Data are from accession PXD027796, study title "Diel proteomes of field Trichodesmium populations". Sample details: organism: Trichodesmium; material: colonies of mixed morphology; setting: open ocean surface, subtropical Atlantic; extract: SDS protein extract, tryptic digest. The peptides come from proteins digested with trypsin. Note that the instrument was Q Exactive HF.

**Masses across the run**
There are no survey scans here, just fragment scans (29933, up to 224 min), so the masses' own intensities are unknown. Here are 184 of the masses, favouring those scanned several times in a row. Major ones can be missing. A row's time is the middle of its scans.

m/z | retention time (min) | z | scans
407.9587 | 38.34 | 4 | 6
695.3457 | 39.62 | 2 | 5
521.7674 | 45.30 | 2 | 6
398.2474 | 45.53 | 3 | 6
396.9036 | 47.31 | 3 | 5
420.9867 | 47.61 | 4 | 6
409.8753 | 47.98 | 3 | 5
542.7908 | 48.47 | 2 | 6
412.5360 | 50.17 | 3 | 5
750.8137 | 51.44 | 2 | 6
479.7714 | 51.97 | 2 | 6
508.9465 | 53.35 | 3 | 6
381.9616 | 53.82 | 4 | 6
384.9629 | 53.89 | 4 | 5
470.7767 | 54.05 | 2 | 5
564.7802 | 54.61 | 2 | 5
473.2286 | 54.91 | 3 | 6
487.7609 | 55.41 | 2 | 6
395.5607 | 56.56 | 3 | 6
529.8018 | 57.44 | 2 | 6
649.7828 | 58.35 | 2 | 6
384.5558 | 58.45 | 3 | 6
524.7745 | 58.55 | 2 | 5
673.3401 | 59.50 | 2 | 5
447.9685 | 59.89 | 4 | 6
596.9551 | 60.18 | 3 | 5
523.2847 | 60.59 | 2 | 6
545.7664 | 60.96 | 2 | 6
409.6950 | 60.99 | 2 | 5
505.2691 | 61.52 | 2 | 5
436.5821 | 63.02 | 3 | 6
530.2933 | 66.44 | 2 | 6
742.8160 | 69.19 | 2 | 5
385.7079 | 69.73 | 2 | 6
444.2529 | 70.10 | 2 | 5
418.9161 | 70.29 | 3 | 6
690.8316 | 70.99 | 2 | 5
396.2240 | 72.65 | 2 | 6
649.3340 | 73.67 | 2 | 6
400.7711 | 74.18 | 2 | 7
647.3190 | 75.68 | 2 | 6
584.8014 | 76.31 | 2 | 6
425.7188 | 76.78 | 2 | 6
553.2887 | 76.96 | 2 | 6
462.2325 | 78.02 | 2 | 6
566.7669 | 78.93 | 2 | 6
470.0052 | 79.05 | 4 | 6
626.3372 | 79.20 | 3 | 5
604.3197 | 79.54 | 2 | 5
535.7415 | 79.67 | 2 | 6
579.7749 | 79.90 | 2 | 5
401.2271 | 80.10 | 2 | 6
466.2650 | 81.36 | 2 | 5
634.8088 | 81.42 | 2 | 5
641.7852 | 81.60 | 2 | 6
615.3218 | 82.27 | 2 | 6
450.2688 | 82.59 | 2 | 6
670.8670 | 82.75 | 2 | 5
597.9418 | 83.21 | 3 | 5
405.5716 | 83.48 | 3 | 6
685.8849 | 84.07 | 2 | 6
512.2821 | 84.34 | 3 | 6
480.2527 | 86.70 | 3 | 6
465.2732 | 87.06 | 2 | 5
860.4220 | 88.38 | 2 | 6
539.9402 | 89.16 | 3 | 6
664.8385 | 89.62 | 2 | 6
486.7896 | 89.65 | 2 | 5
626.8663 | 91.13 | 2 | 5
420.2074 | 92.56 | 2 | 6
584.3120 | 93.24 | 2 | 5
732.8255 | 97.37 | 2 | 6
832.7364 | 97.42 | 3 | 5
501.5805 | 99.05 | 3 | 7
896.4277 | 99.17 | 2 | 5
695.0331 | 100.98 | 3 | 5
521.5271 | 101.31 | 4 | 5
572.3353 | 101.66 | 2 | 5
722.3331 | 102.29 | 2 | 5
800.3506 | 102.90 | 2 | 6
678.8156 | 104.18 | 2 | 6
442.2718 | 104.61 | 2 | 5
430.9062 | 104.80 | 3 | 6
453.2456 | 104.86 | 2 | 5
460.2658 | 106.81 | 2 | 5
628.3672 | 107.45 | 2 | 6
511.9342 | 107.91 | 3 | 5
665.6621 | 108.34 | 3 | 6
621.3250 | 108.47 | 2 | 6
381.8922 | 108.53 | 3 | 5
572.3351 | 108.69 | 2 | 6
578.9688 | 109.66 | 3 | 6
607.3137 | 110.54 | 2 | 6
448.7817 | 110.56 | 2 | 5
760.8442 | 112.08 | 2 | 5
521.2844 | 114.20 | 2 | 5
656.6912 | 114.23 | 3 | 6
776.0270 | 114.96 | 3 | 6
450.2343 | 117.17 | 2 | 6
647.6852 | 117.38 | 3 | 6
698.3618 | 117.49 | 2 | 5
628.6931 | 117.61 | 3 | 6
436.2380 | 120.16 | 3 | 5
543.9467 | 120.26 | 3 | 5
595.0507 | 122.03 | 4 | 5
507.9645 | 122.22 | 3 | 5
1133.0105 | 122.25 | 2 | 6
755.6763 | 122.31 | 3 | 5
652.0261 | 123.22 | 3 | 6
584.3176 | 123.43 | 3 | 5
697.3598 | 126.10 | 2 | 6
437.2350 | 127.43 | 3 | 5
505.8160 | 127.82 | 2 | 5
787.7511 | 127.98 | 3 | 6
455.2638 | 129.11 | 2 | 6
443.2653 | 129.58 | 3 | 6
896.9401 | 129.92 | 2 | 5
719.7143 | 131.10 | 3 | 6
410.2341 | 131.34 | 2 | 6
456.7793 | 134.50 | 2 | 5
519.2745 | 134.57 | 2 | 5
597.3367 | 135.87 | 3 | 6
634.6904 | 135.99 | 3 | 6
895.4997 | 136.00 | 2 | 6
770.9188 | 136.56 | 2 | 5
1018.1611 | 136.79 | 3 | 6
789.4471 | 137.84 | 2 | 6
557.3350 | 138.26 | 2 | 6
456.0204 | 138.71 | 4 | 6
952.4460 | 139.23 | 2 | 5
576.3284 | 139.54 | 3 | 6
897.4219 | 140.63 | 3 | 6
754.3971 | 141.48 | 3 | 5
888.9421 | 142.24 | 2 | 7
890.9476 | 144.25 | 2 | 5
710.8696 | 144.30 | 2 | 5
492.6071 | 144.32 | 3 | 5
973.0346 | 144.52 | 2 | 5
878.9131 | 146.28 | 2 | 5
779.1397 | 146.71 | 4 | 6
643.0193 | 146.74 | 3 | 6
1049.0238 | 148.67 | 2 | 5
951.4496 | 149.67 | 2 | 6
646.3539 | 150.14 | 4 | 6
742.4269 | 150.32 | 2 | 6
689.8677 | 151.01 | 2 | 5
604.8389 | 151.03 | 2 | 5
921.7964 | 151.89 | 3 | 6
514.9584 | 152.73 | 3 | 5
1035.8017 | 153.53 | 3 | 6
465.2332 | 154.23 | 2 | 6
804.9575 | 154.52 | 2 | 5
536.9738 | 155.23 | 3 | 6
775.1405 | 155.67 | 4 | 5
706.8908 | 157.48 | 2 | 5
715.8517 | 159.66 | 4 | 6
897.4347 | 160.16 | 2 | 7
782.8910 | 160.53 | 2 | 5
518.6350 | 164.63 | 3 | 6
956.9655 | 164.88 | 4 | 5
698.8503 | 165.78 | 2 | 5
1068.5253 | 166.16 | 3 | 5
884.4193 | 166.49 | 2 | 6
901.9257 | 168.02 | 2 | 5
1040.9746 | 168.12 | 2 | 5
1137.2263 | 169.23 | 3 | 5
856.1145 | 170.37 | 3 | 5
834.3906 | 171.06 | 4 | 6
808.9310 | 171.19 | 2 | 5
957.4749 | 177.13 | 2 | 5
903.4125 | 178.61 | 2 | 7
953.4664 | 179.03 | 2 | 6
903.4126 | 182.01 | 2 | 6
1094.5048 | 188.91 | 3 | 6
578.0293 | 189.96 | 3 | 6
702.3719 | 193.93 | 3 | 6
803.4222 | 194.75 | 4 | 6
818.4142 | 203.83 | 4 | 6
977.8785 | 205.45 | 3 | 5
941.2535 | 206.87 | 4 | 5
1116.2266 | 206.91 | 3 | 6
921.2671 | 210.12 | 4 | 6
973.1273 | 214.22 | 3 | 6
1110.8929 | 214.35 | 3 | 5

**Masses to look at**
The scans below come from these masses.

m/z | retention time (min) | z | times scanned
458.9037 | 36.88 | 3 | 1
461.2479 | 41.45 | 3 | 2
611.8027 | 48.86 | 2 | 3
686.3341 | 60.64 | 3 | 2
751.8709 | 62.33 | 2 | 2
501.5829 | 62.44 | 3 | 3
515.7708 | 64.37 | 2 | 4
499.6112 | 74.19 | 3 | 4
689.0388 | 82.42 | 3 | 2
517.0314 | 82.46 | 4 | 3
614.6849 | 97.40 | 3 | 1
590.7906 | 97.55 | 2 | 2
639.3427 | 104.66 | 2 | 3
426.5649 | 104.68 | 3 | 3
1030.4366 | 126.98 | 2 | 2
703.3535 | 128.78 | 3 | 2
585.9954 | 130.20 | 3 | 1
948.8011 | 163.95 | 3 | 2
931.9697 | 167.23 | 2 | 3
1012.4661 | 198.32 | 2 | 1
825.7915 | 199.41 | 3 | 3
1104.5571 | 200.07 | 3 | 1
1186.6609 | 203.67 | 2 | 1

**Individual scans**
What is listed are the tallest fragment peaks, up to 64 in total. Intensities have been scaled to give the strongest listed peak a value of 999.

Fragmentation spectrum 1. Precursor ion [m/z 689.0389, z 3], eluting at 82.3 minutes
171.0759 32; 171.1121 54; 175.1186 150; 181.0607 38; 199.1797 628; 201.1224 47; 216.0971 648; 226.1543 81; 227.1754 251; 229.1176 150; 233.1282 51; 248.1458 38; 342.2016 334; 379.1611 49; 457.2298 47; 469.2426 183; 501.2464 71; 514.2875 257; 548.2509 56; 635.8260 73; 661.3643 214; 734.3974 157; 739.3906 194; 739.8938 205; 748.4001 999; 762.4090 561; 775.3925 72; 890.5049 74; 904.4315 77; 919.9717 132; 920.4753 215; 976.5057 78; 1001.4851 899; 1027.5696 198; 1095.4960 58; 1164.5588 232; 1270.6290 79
Peak assignments: 175.1186: y1 | 199.1797: a2 | 201.1224: internal LS | 216.0971: internal NT | 226.1543: internal PK | 227.1754: b2 | 229.1176: internal LD | 342.2016: b3 | 457.2298: internal LDLD | 469.2426: internal PKAGD | 514.2875: y9²⁺ | 635.8260: y12²⁺ | 661.3643: y6 | 739.3906: y14-H2O²⁺ | 739.8938: y14-NH3²⁺ | 748.4001: y14²⁺ | 762.4090: y7 | 890.5049: y8 | 919.9717: y17²⁺ | 920.4753: y17²⁺ 13C | 976.5057: y18²⁺ | 1027.5696: y9
Candidates:
#1 ILDLDPKAGDHKTANTLSR (prob. 99%)

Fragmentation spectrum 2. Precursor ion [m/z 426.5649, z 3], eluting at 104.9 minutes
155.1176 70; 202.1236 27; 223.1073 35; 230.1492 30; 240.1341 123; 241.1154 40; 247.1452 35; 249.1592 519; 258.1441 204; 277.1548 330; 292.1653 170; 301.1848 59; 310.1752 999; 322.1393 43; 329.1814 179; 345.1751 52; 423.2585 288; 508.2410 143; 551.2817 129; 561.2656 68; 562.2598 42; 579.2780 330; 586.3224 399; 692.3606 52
Peak assignments: 230.1492: a2 | 240.1341: b2-H2O | 241.1154: b2-NH3 | 249.1592: internal IY-CO | 258.1441: b2 | 277.1548: internal IY | 292.1653: y2-H2O | 310.1752: y2 | 322.1393: internal SYA | 345.1751: b3 | 423.2585: y3 | 508.2410: b4 | 551.2817: a5 | 561.2656: b5-H2O | 579.2780: b5 | 586.3224: y4 | 692.3606: b6
Candidates:
#1 KESYAIYIYK (prob. 99%)

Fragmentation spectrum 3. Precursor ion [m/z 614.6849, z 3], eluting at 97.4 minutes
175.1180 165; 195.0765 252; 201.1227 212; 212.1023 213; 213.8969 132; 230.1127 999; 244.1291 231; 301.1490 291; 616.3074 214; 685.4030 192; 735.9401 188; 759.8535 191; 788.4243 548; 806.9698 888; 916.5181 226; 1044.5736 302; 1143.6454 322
Peak assignments: 212.1023: b2-H2O | 230.1127: b2 | 244.1291: internal AAT | 301.1490: b3 | 685.4030: y11²⁺ | 735.9401: y12²⁺ | 788.4243: y6 | 806.9698: y14²⁺ | 916.5181: y7 | 1044.5736: y8 | 1143.6454: y9
Candidates:
#1 TQAATLIVQKENELRK (prob. 99%)

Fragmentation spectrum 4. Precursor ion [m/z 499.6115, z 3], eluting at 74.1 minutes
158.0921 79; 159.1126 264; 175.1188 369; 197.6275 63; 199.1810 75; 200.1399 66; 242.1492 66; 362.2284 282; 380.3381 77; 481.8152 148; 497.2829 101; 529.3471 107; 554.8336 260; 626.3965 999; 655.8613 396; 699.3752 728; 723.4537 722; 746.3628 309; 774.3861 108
Peak assignments: 158.0921: y1-NH3 | 159.1126: a2 | 175.1188: y1 | 655.8613: y10²⁺ | 699.3752: y11²⁺
Candidates:
#1 VSQVYLDTLFRR (prob. 25%)

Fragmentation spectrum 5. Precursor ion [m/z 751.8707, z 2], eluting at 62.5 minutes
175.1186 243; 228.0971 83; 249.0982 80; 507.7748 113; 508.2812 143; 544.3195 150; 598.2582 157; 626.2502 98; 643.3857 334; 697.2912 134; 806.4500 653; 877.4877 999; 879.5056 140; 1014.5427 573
Peak assignments: 175.1186: y1 | 228.0971: b3-H2O | 507.7748: y8²⁺ | 508.2812: y8²⁺ 13C | 544.3195: y4 | 598.2582: a6 | 626.2502: b6 | 643.3857: y5 | 697.2912: b7 | 806.4500: y6 | 877.4877: y7 | 1014.5427: y8
Candidates:
#1 GSTDQHAYVQQLR (prob. 99%)

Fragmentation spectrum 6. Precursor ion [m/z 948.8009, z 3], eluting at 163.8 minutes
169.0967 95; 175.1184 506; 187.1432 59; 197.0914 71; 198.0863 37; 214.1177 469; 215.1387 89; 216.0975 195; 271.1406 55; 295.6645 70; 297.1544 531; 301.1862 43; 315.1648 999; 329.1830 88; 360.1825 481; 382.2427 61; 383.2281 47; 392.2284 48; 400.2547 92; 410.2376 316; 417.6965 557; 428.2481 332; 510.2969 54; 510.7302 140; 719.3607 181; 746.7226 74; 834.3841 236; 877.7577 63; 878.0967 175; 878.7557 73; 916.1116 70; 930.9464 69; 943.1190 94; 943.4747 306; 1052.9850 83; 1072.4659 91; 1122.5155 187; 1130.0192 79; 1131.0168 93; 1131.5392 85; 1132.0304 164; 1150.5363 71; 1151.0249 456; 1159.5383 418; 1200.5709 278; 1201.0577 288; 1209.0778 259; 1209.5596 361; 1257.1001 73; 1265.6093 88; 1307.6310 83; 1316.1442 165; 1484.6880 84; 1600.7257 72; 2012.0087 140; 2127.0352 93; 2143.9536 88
Peak assignments: 175.1184: y1 | 187.1432: internal TL-CO | 197.0914: b2-NH3 | 198.0863: internal NT-H2O | 214.1177: b2 | 215.1387: internal TL | 216.0975: internal NT | 295.6645: y4²⁺ | 297.1544: b3-H2O | 315.1648: b3 | 329.1830: internal NTL | 360.1825: y5²⁺ | 400.2547: a4 | 410.2376: b4-H2O | 417.6965: y6²⁺ | 428.2481: b4 | 510.2969: b5-NH3 | 510.7302: y8²⁺ | 719.3607: y5 | 834.3841: y6 | 877.7577: y24³⁺ | 878.0967: y24³⁺ 13C | 943.1190: precursor-NH3³⁺ | 1122.5155: y20-NH3²⁺ | 1131.0168: y20²⁺ | 1150.5363: y21-H2O²⁺ | 1151.0249: y21-NH3²⁺ | 1159.5383: y21²⁺ | 1200.5709: y22-NH3²⁺ | 1209.0778: y22²⁺ | 1257.1001: y23-NH3²⁺ | 1265.6093: y23²⁺ | 1307.6310: y24-NH3²⁺ | 1316.1442: y24²⁺
Candidates:
#1 VNTLVGSALEAVRGEQAEADDEQMRR (prob. 90%)

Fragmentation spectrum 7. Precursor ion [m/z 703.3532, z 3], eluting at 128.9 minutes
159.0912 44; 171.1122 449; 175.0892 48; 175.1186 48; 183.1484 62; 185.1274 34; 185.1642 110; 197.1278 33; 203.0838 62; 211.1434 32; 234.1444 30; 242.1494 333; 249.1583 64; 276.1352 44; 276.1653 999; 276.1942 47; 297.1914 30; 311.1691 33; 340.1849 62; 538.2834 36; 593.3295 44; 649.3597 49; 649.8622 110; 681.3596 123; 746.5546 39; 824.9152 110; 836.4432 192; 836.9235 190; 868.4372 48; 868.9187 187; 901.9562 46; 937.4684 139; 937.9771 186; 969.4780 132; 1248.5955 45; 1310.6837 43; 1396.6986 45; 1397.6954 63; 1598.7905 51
Peak assignments: 171.1122: b2 | 175.0892: internal AM-CO | 175.1186: y1 | 203.0838: internal AM | 242.1494: b3 | 276.1653: y2 | 649.3597: y12-CH4SO²⁺ | 681.3596: y12²⁺ | 824.9152: y15²⁺ | 868.4372: y16²⁺ | 937.4684: y18-CH4SO²⁺ | 937.9771: y18-CH4SO²⁺ 13C | 969.4780: y18²⁺
Candidates:
#1 AVAMSATDGLVRGM(ox)EVVD(me)TR (prob. 15%)
#2 AVAMSATDGLVR(me)GM(ox)EVVDTR (prob. 10%)
#3 AVAMSATDGLVRGM(ox)E(me)VVDTR (prob. 10%)

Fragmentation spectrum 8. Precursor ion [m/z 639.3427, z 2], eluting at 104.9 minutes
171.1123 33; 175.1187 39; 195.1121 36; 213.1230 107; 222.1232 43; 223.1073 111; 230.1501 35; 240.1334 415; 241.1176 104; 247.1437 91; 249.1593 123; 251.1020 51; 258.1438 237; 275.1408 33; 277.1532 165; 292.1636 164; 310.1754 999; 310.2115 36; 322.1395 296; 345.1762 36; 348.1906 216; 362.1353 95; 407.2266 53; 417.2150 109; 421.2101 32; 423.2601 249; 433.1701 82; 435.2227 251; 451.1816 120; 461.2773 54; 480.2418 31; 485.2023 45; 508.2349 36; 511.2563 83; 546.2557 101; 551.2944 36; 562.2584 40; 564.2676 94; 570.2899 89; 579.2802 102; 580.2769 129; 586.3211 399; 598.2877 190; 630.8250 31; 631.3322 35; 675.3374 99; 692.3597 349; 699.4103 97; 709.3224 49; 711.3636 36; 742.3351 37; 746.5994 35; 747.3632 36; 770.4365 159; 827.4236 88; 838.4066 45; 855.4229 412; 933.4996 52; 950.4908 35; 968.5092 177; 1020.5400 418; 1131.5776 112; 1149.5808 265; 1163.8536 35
Same neutral mass as scan 2, in a different charge state and at about the same time. Shared peaks include scan 2's b2, b3, b4, b5, b6, y2, y3 and y4.
Peak assignments: 223.1073: internal SY-CO | 230.1501: a2 | 240.1334: b2-H2O | 241.1176: b2-NH3 | 249.1593: internal IY-CO | 251.1020: internal SY | 258.1438: b2 | 277.1532: internal IY | 292.1636: y2-H2O | 310.1754: y2 | 322.1395: internal SYA | 345.1762: b3 | 348.1906: internal YAI | 423.2601: y3 | 435.2227: internal SYAI | 451.1816: internal ESYA | 461.2773: internal AIYI | 480.2418: a4 | 508.2349: b4 | 511.2563: internal YAIY | 579.2802: b5 | 586.3211: y4 | 630.8250: precursor-NH3²⁺ | 631.3322: precursor-NH3²⁺ 13C | 675.3374: b6-NH3 | 692.3597: b6 | 699.4103: y5 | 770.4365: y6 | 827.4236: a7 | 838.4066: b7-NH3 | 855.4229: b7 | 933.4996: y7 | 950.4908: b8-H2O | 968.5092: b8 | 1020.5400: y8 | 1131.5776: b9 | 1149.5808: y9
Candidates:
#1 KESYAIYIYK (prob. 99%)

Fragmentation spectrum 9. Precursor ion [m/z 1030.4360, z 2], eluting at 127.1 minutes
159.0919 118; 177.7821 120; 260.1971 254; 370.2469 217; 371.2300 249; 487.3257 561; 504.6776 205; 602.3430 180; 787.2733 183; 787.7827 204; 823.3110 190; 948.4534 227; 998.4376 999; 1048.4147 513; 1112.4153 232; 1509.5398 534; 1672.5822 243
Peak assignments: 159.0919: W immonium | 260.1971: y2 | 370.2469: y3-H2O | 371.2300: y3-NH3 | 487.3257: y4 | 602.3430: y5 | 787.2733: b12²⁺ | 948.4534: y7 | 998.4376: precursor-CH4SO²⁺ | 1048.4147: b9-CH4SO | 1112.4153: b9 | 1509.5398: b12-CH4SO
Candidates:
#1 SPFC(cam)RM(ox)DSDC(cam)WDVQLK (prob. 90%)

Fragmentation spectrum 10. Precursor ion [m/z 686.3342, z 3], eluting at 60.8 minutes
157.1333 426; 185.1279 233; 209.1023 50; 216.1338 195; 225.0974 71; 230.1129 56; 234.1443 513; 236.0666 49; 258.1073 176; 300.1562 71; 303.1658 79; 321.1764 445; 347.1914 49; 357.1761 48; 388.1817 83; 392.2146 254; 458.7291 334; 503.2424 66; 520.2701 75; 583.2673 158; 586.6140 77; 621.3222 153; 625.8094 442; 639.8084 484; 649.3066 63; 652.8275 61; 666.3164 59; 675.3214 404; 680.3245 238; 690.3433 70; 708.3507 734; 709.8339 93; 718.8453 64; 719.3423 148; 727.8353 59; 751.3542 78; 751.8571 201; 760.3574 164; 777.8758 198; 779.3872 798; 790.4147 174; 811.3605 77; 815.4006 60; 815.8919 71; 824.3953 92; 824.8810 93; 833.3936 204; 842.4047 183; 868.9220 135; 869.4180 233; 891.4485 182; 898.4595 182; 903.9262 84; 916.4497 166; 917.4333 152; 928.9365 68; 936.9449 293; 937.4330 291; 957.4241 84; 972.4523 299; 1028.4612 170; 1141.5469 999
Peak assignments: none made
Candidates: no confident match

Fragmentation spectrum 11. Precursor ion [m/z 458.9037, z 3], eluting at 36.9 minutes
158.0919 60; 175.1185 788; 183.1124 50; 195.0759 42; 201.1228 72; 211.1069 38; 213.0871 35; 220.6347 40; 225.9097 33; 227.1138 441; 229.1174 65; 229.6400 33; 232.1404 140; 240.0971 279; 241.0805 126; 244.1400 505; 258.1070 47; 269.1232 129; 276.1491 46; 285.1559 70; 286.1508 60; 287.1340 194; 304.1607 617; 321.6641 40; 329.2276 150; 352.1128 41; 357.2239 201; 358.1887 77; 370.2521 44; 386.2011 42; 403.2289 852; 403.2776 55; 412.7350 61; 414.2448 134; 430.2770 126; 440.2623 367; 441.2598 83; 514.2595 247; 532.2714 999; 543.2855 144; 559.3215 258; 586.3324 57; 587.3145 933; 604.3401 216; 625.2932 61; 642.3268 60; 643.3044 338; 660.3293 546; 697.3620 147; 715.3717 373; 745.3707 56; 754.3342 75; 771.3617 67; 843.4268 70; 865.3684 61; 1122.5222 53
Peak assignments: 158.0919: y1-NH3 | 175.1185: y1 | 201.1228: internal EV-CO | 211.1069: internal EV-H2O | 220.6347: b4-H2O²⁺ | 227.1138: b2-NH3 | 229.1174: internal EV | 229.6400: b4²⁺ | 244.1400: b2 | 258.1070: internal Q(deam)Q | 285.1559: b5-H2O²⁺ | 286.1508: y2-H2O | 287.1340: y2-NH3 | 304.1607: y2 | 321.6641: y5-H2O²⁺ | 329.2276: a3 | 357.2239: b3 | 358.1887: b6²⁺ | 386.2011: y3-NH3 | 403.2289: y3 | 440.2623: b4-H2O | 514.2595: y4-H2O | 532.2714: y4 | 559.3215: a5 | 587.3145: b5 | 643.3044: y5-NH3 | 660.3293: y5 | 697.3620: b6-H2O | 715.3717: b6 | 771.3617: y6-NH3 | 843.4268: b7
Candidates:
#1 SRITQ(deam)QQEVER (prob. 85%)
#2 SRITQQ(deam)QEVER (prob. 15%)

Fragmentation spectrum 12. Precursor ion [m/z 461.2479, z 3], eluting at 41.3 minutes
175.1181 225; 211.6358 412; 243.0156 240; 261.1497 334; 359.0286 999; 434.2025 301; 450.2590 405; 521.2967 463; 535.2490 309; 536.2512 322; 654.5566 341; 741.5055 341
Peak assignments: 175.1181: y1 | 261.1497: b5²⁺ | 434.2025: y4 | 450.2590: b4 | 521.2967: b5 | 535.2490: y5
Candidates:
#1 GRVHAVNITDGSR (prob. 90%)

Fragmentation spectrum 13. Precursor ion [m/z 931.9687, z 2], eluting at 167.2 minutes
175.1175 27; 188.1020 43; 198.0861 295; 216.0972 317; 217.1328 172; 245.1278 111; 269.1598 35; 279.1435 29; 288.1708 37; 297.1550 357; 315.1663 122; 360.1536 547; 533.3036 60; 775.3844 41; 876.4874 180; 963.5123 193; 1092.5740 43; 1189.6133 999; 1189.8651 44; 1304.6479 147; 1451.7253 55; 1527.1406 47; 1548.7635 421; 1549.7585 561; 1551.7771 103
Peak assignments: 175.1175: y1 | 188.1020: a2 | 198.0861: b2-H2O | 216.0972: b2 | 217.1328: internal PF-CO | 245.1278: internal PF | 297.1550: b3-H2O | 315.1663: b3 | 360.1536: internal PFD | 533.3036: y5 | 876.4874: y8 | 963.5123: y9 | 1092.5740: y10 | 1189.6133: y11 | 1304.6479: y12 | 1451.7253: y13 | 1548.7635: y14 | 1549.7585: y14 13C
Candidates:
#1 NTVPFDPESPFVTSGLR (prob. 99%)

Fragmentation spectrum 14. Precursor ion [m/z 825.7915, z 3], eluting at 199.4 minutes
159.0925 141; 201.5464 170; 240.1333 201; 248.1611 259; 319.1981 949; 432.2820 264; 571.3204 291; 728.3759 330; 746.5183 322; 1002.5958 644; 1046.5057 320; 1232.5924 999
Peak assignments: 159.0925: W immonium | 248.1611: y2 | 319.1981: y3 | 432.2820: y4 | 1002.5958: y9 | 1232.5924: b11
Candidates:
#1 VLGRDVYNEGEKLAWSIIIATK (prob. 90%)

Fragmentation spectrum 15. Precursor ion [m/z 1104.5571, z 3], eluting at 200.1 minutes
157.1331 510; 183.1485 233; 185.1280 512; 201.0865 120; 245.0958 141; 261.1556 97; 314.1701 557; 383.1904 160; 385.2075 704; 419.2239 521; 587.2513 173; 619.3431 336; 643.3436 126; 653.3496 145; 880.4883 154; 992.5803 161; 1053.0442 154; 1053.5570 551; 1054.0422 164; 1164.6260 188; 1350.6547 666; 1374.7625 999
Peak assignments: 157.1331: a2 | 185.1280: b2 | 201.0865: internal EA | 261.1556: y2 | 314.1701: b3 | 385.2075: b4 | 419.2239: y4 | 619.3431: y6 | 992.5803: y9 | 1350.6547: b12
Candidates:
#1 AIEAIM(ox)DGFRVMPMAEAAPIADLFITVTGNK as its M+3 isotope (prob. 50%)
#2 AIEAIMDGFRVM(ox)PMAEAAPIADLFITVTGNK as its M+3 isotope (prob. 40%)

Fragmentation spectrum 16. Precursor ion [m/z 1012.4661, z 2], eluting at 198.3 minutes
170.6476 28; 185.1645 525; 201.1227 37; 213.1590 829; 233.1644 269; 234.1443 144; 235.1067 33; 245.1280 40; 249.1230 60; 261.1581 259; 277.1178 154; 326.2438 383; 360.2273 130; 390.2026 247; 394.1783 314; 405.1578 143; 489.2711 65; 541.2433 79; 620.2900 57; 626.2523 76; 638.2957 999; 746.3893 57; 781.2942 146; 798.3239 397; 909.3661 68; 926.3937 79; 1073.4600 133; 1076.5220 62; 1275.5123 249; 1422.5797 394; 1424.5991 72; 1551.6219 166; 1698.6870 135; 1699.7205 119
Peak assignments: 185.1645: a2 | 213.1590: b2 | 233.1644: internal LF-CO | 234.1443: y2 | 235.1067: internal FS | 245.1280: internal PF | 249.1230: internal FE-CO | 261.1581: internal LF | 277.1178: internal FE | 326.2438: b3 | 360.2273: internal VLF | 390.2026: internal LFE | 394.1783: y3 | 405.1578: internal C(cam)PF | 489.2711: internal VLFE | 541.2433: y4 | 620.2900: y5-H2O | 638.2957: y5 | 781.2942: y6-NH3 | 798.3239: y6 | 909.3661: y7-NH3 | 1073.4600: y8 | 1275.5123: y10 | 1422.5797: y11 | 1551.6219: y12 | 1698.6870: y13
Candidates:
#1 IVLFEFSDFQC(cam)PFC(cam)SK (prob. 99%)

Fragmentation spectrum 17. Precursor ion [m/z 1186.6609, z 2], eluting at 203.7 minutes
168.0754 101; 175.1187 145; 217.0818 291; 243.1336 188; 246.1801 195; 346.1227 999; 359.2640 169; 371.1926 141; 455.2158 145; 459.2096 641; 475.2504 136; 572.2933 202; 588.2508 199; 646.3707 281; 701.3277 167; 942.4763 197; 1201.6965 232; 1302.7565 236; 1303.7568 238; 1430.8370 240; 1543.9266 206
Peak assignments: 217.0818: b2 | 243.1336: internal EI | 246.1801: y2 | 346.1227: b3 | 359.2640: y3 | 371.1926: internal LEQ | 459.2096: b4 | 572.2933: b5 | 646.3707: y6 | 701.3277: b6 | 942.4763: b8 | 1302.7565: y12 | 1303.7568: y12 13C | 1430.8370: y13 | 1543.9266: y14
Candidates:
#1 TDEILEQLKSLSLLE(me)ASELVK (prob. 65%)
#2 TDEILEQLK(me)SLSLLEASELVK (prob. 10%)
#3 TDEILEQLKSLSLLEASE(me)LVK (prob. 5%)

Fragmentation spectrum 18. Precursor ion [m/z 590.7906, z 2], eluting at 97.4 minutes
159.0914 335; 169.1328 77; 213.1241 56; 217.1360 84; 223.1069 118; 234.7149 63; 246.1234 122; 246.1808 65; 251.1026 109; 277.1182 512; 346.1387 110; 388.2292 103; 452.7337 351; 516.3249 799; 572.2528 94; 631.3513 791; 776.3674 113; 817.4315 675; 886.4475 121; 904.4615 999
Peak assignments: 159.0914: W immonium | 223.1069: internal YS-CO | 246.1808: y2 | 251.1026: internal YS | 277.1182: b2 | 346.1387: b3-H2O | 452.7337: y7²⁺ | 516.3249: y4 | 572.2528: internal WDNR | 631.3513: y5 | 817.4315: y6 | 886.4475: y7-H2O | 904.4615: y7
Candidates:
#1 (ac)-AYSWDNRVK (prob. 99%)

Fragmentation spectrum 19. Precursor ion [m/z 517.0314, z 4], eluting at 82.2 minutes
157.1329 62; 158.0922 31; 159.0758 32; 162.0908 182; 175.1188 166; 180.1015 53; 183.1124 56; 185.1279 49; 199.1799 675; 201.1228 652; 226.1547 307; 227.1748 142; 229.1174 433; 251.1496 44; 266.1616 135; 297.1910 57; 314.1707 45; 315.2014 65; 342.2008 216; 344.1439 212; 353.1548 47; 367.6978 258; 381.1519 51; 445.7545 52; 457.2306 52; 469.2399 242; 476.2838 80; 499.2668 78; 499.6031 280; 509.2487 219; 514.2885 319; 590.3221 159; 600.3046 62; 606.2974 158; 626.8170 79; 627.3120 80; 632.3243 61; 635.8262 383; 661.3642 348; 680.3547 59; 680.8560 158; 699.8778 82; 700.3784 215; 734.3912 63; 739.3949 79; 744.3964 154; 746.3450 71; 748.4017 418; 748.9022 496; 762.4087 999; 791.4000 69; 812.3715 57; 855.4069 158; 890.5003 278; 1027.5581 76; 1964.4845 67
Same neutral mass as scan 1, at another charge and at about the same time. The peaks in common include scan 1's y1, y6, y7, y8, y9, y9²⁺, y12²⁺ and y14²⁺.
Peak assignments: 158.0922: y1-NH3 | 175.1188: y1 | 183.1124: internal LS-H2O | 199.1799: a2 | 201.1228: internal LS | 226.1547: internal PK | 227.1748: b2 | 229.1174: internal LD | 266.1616: internal HK | 297.1910: internal PKA | 342.2008: b3 | 344.1439: internal DLD | 381.1519: internal AGDH | 445.7545: y8²⁺ | 457.2306: internal LDLD | 469.2399: internal PKAGD | 476.2838: y4 | 499.2668: y14³⁺ | 514.2885: y9²⁺ | 590.3221: y5 | 600.3046: y11²⁺ | 606.2974: internal PKAGDH | 626.8170: y12-H2O²⁺ | 627.3120: y12-NH3²⁺ | 635.8262: y12²⁺ | 661.3642: y6 | 699.8778: y13²⁺ | 739.3949: y14-H2O²⁺ | 744.3964: y7-H2O | 748.4017: y14²⁺ | 748.9022: y14²⁺ 13C | 762.4087: y7 | 890.5003: y8 | 1027.5581: y9
Candidates:
#1 ILDLDPKAGDHKTANTLSR (prob. 99%)

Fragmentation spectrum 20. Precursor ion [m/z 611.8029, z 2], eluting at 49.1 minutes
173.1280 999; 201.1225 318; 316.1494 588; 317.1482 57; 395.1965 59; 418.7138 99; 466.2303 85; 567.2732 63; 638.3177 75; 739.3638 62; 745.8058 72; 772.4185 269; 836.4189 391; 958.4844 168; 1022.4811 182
Peak assignments: 173.1280: a2 | 201.1225: b2 | 316.1494: b3 | 395.1965: y3 | 418.7138: y8²⁺ | 466.2303: y4 | 567.2732: y5 | 638.3177: y6 | 739.3638: y7 | 772.4185: y8-CH4SO | 836.4189: y8 | 958.4844: y10-CH4SO | 1022.4811: y10
Candidates:
#1 SIDAPTATAM(ox)TK (prob. 99%)

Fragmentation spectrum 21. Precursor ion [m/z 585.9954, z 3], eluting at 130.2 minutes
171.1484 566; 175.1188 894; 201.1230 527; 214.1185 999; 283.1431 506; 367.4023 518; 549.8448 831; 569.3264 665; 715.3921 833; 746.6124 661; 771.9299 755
Peak assignments: 175.1188: y1 | 214.1185: b2 | 549.8448: y10²⁺ | 715.3921: y13²⁺ | 771.9299: y14²⁺
Candidates:
#1 VNIDTDNRLAITAAIR (prob. 85%)

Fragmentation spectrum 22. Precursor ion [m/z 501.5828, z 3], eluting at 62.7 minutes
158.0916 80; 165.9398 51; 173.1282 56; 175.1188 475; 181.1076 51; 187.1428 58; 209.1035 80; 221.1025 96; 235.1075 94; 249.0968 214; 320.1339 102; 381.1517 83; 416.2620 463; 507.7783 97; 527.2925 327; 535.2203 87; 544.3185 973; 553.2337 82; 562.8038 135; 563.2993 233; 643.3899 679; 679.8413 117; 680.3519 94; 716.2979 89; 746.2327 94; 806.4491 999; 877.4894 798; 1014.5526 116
The same neutral mass as scan 5, in a different charge state and at about the same time. Recurring here: that scan's y1, y4, y5, y6, y7, y8 and y8²⁺.
Peak assignments: 158.0916: y1-NH3 | 175.1188: y1 | 181.1076: internal HA-CO | 209.1035: internal HA | 235.1075: internal AY | 381.1517: internal DQH | 416.2620: y3 | 507.7783: y8²⁺ | 527.2925: y4-NH3 | 544.3185: y4 | 563.2993: y9-NH3²⁺ | 643.3899: y5 | 679.8413: y11²⁺ | 806.4491: y6 | 877.4894: y7 | 1014.5526: y8
Candidates:
#1 GSTDQHAYVQQLR (prob. 99%)

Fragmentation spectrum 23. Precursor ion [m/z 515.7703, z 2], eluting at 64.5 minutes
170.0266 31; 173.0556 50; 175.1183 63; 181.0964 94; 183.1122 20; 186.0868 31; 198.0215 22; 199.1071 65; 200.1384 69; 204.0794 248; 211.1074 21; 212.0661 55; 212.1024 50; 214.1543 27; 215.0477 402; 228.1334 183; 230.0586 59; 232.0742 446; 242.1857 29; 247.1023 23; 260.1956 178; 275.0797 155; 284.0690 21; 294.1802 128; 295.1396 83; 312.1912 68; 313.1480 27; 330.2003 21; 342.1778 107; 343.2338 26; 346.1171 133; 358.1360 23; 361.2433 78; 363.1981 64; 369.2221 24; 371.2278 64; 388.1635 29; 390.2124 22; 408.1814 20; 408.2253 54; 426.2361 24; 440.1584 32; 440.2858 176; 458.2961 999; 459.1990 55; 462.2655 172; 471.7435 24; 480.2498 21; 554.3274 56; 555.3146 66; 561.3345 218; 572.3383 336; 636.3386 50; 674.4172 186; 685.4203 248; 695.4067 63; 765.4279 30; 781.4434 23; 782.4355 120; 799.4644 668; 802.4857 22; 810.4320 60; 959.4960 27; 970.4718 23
Peak assignments: 181.0964: internal PT-H2O | 199.1071: internal PT | 200.1384: internal NL-CO | 204.0794: a2 | 212.1024: internal NP | 228.1334: internal NL | 232.0742: b2 | 242.1857: y2-H2O | 260.1956: y2 | 275.0797: internal C(cam)N | 294.1802: internal PTL-H2O | 295.1396: internal NPT-H2O | 312.1912: internal PTL | 313.1480: internal NPT | 342.1778: internal NLN | 343.2338: y3-H2O | 346.1171: b3 | 361.2433: y3 | 388.1635: internal C(cam)NL | 426.2361: internal LNPT | 440.2858: y4-H2O | 458.2961: y4 | 459.1990: b4 | 480.2498: y8²⁺ | 554.3274: y5-H2O | 555.3146: y5-NH3 | 572.3383: y5 | 685.4203: y6 | 782.4355: y7-NH3 | 799.4644: y7 | 959.4960: y8
Candidates:
#1 AC(cam)NLNPTLK (prob. 99%)

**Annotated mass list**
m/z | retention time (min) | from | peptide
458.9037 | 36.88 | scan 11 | SRITQ(deam)QQEVER (site uncertain)
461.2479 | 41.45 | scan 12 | GRVHAVNITDGSR
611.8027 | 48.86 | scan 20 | SIDAPTATAM(ox)TK
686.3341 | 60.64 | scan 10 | unassigned
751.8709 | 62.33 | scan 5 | GSTDQHAYVQQLR
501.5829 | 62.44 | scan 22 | GSTDQHAYVQQLR
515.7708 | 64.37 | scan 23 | AC(cam)NLNPTLK
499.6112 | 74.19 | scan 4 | VSQVYLDTLFRR (only a guess)
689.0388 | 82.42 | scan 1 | ILDLDPKAGDHKTANTLSR
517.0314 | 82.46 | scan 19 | ILDLDPKAGDHKTANTLSR
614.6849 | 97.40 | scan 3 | TQAATLIVQKENELRK
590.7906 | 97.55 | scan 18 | (ac)-AYSWDNRVK
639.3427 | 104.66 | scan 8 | KESYAIYIYK
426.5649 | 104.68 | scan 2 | KESYAIYIYK
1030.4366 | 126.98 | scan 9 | SPFC(cam)RM(ox)DSDC(cam)WDVQLK
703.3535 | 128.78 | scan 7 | AVAMSATDGLVRGM(ox)EVVD(me)TR (only a guess)
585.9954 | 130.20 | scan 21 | VNIDTDNRLAITAAIR
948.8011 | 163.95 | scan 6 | VNTLVGSALEAVRGEQAEADDEQMRR
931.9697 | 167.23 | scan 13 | NTVPFDPESPFVTSGLR
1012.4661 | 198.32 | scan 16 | IVLFEFSDFQC(cam)PFC(cam)SK
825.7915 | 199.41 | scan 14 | VLGRDVYNEGEKLAWSIIIATK
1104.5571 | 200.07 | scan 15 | AIEAIM(ox)DGFRVMPMAEAAPIADLFITVTGNK as its M+3 isotope (site uncertain)
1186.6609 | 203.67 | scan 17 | TDEILEQLKSLSLLE(me)ASELVK (uncertain)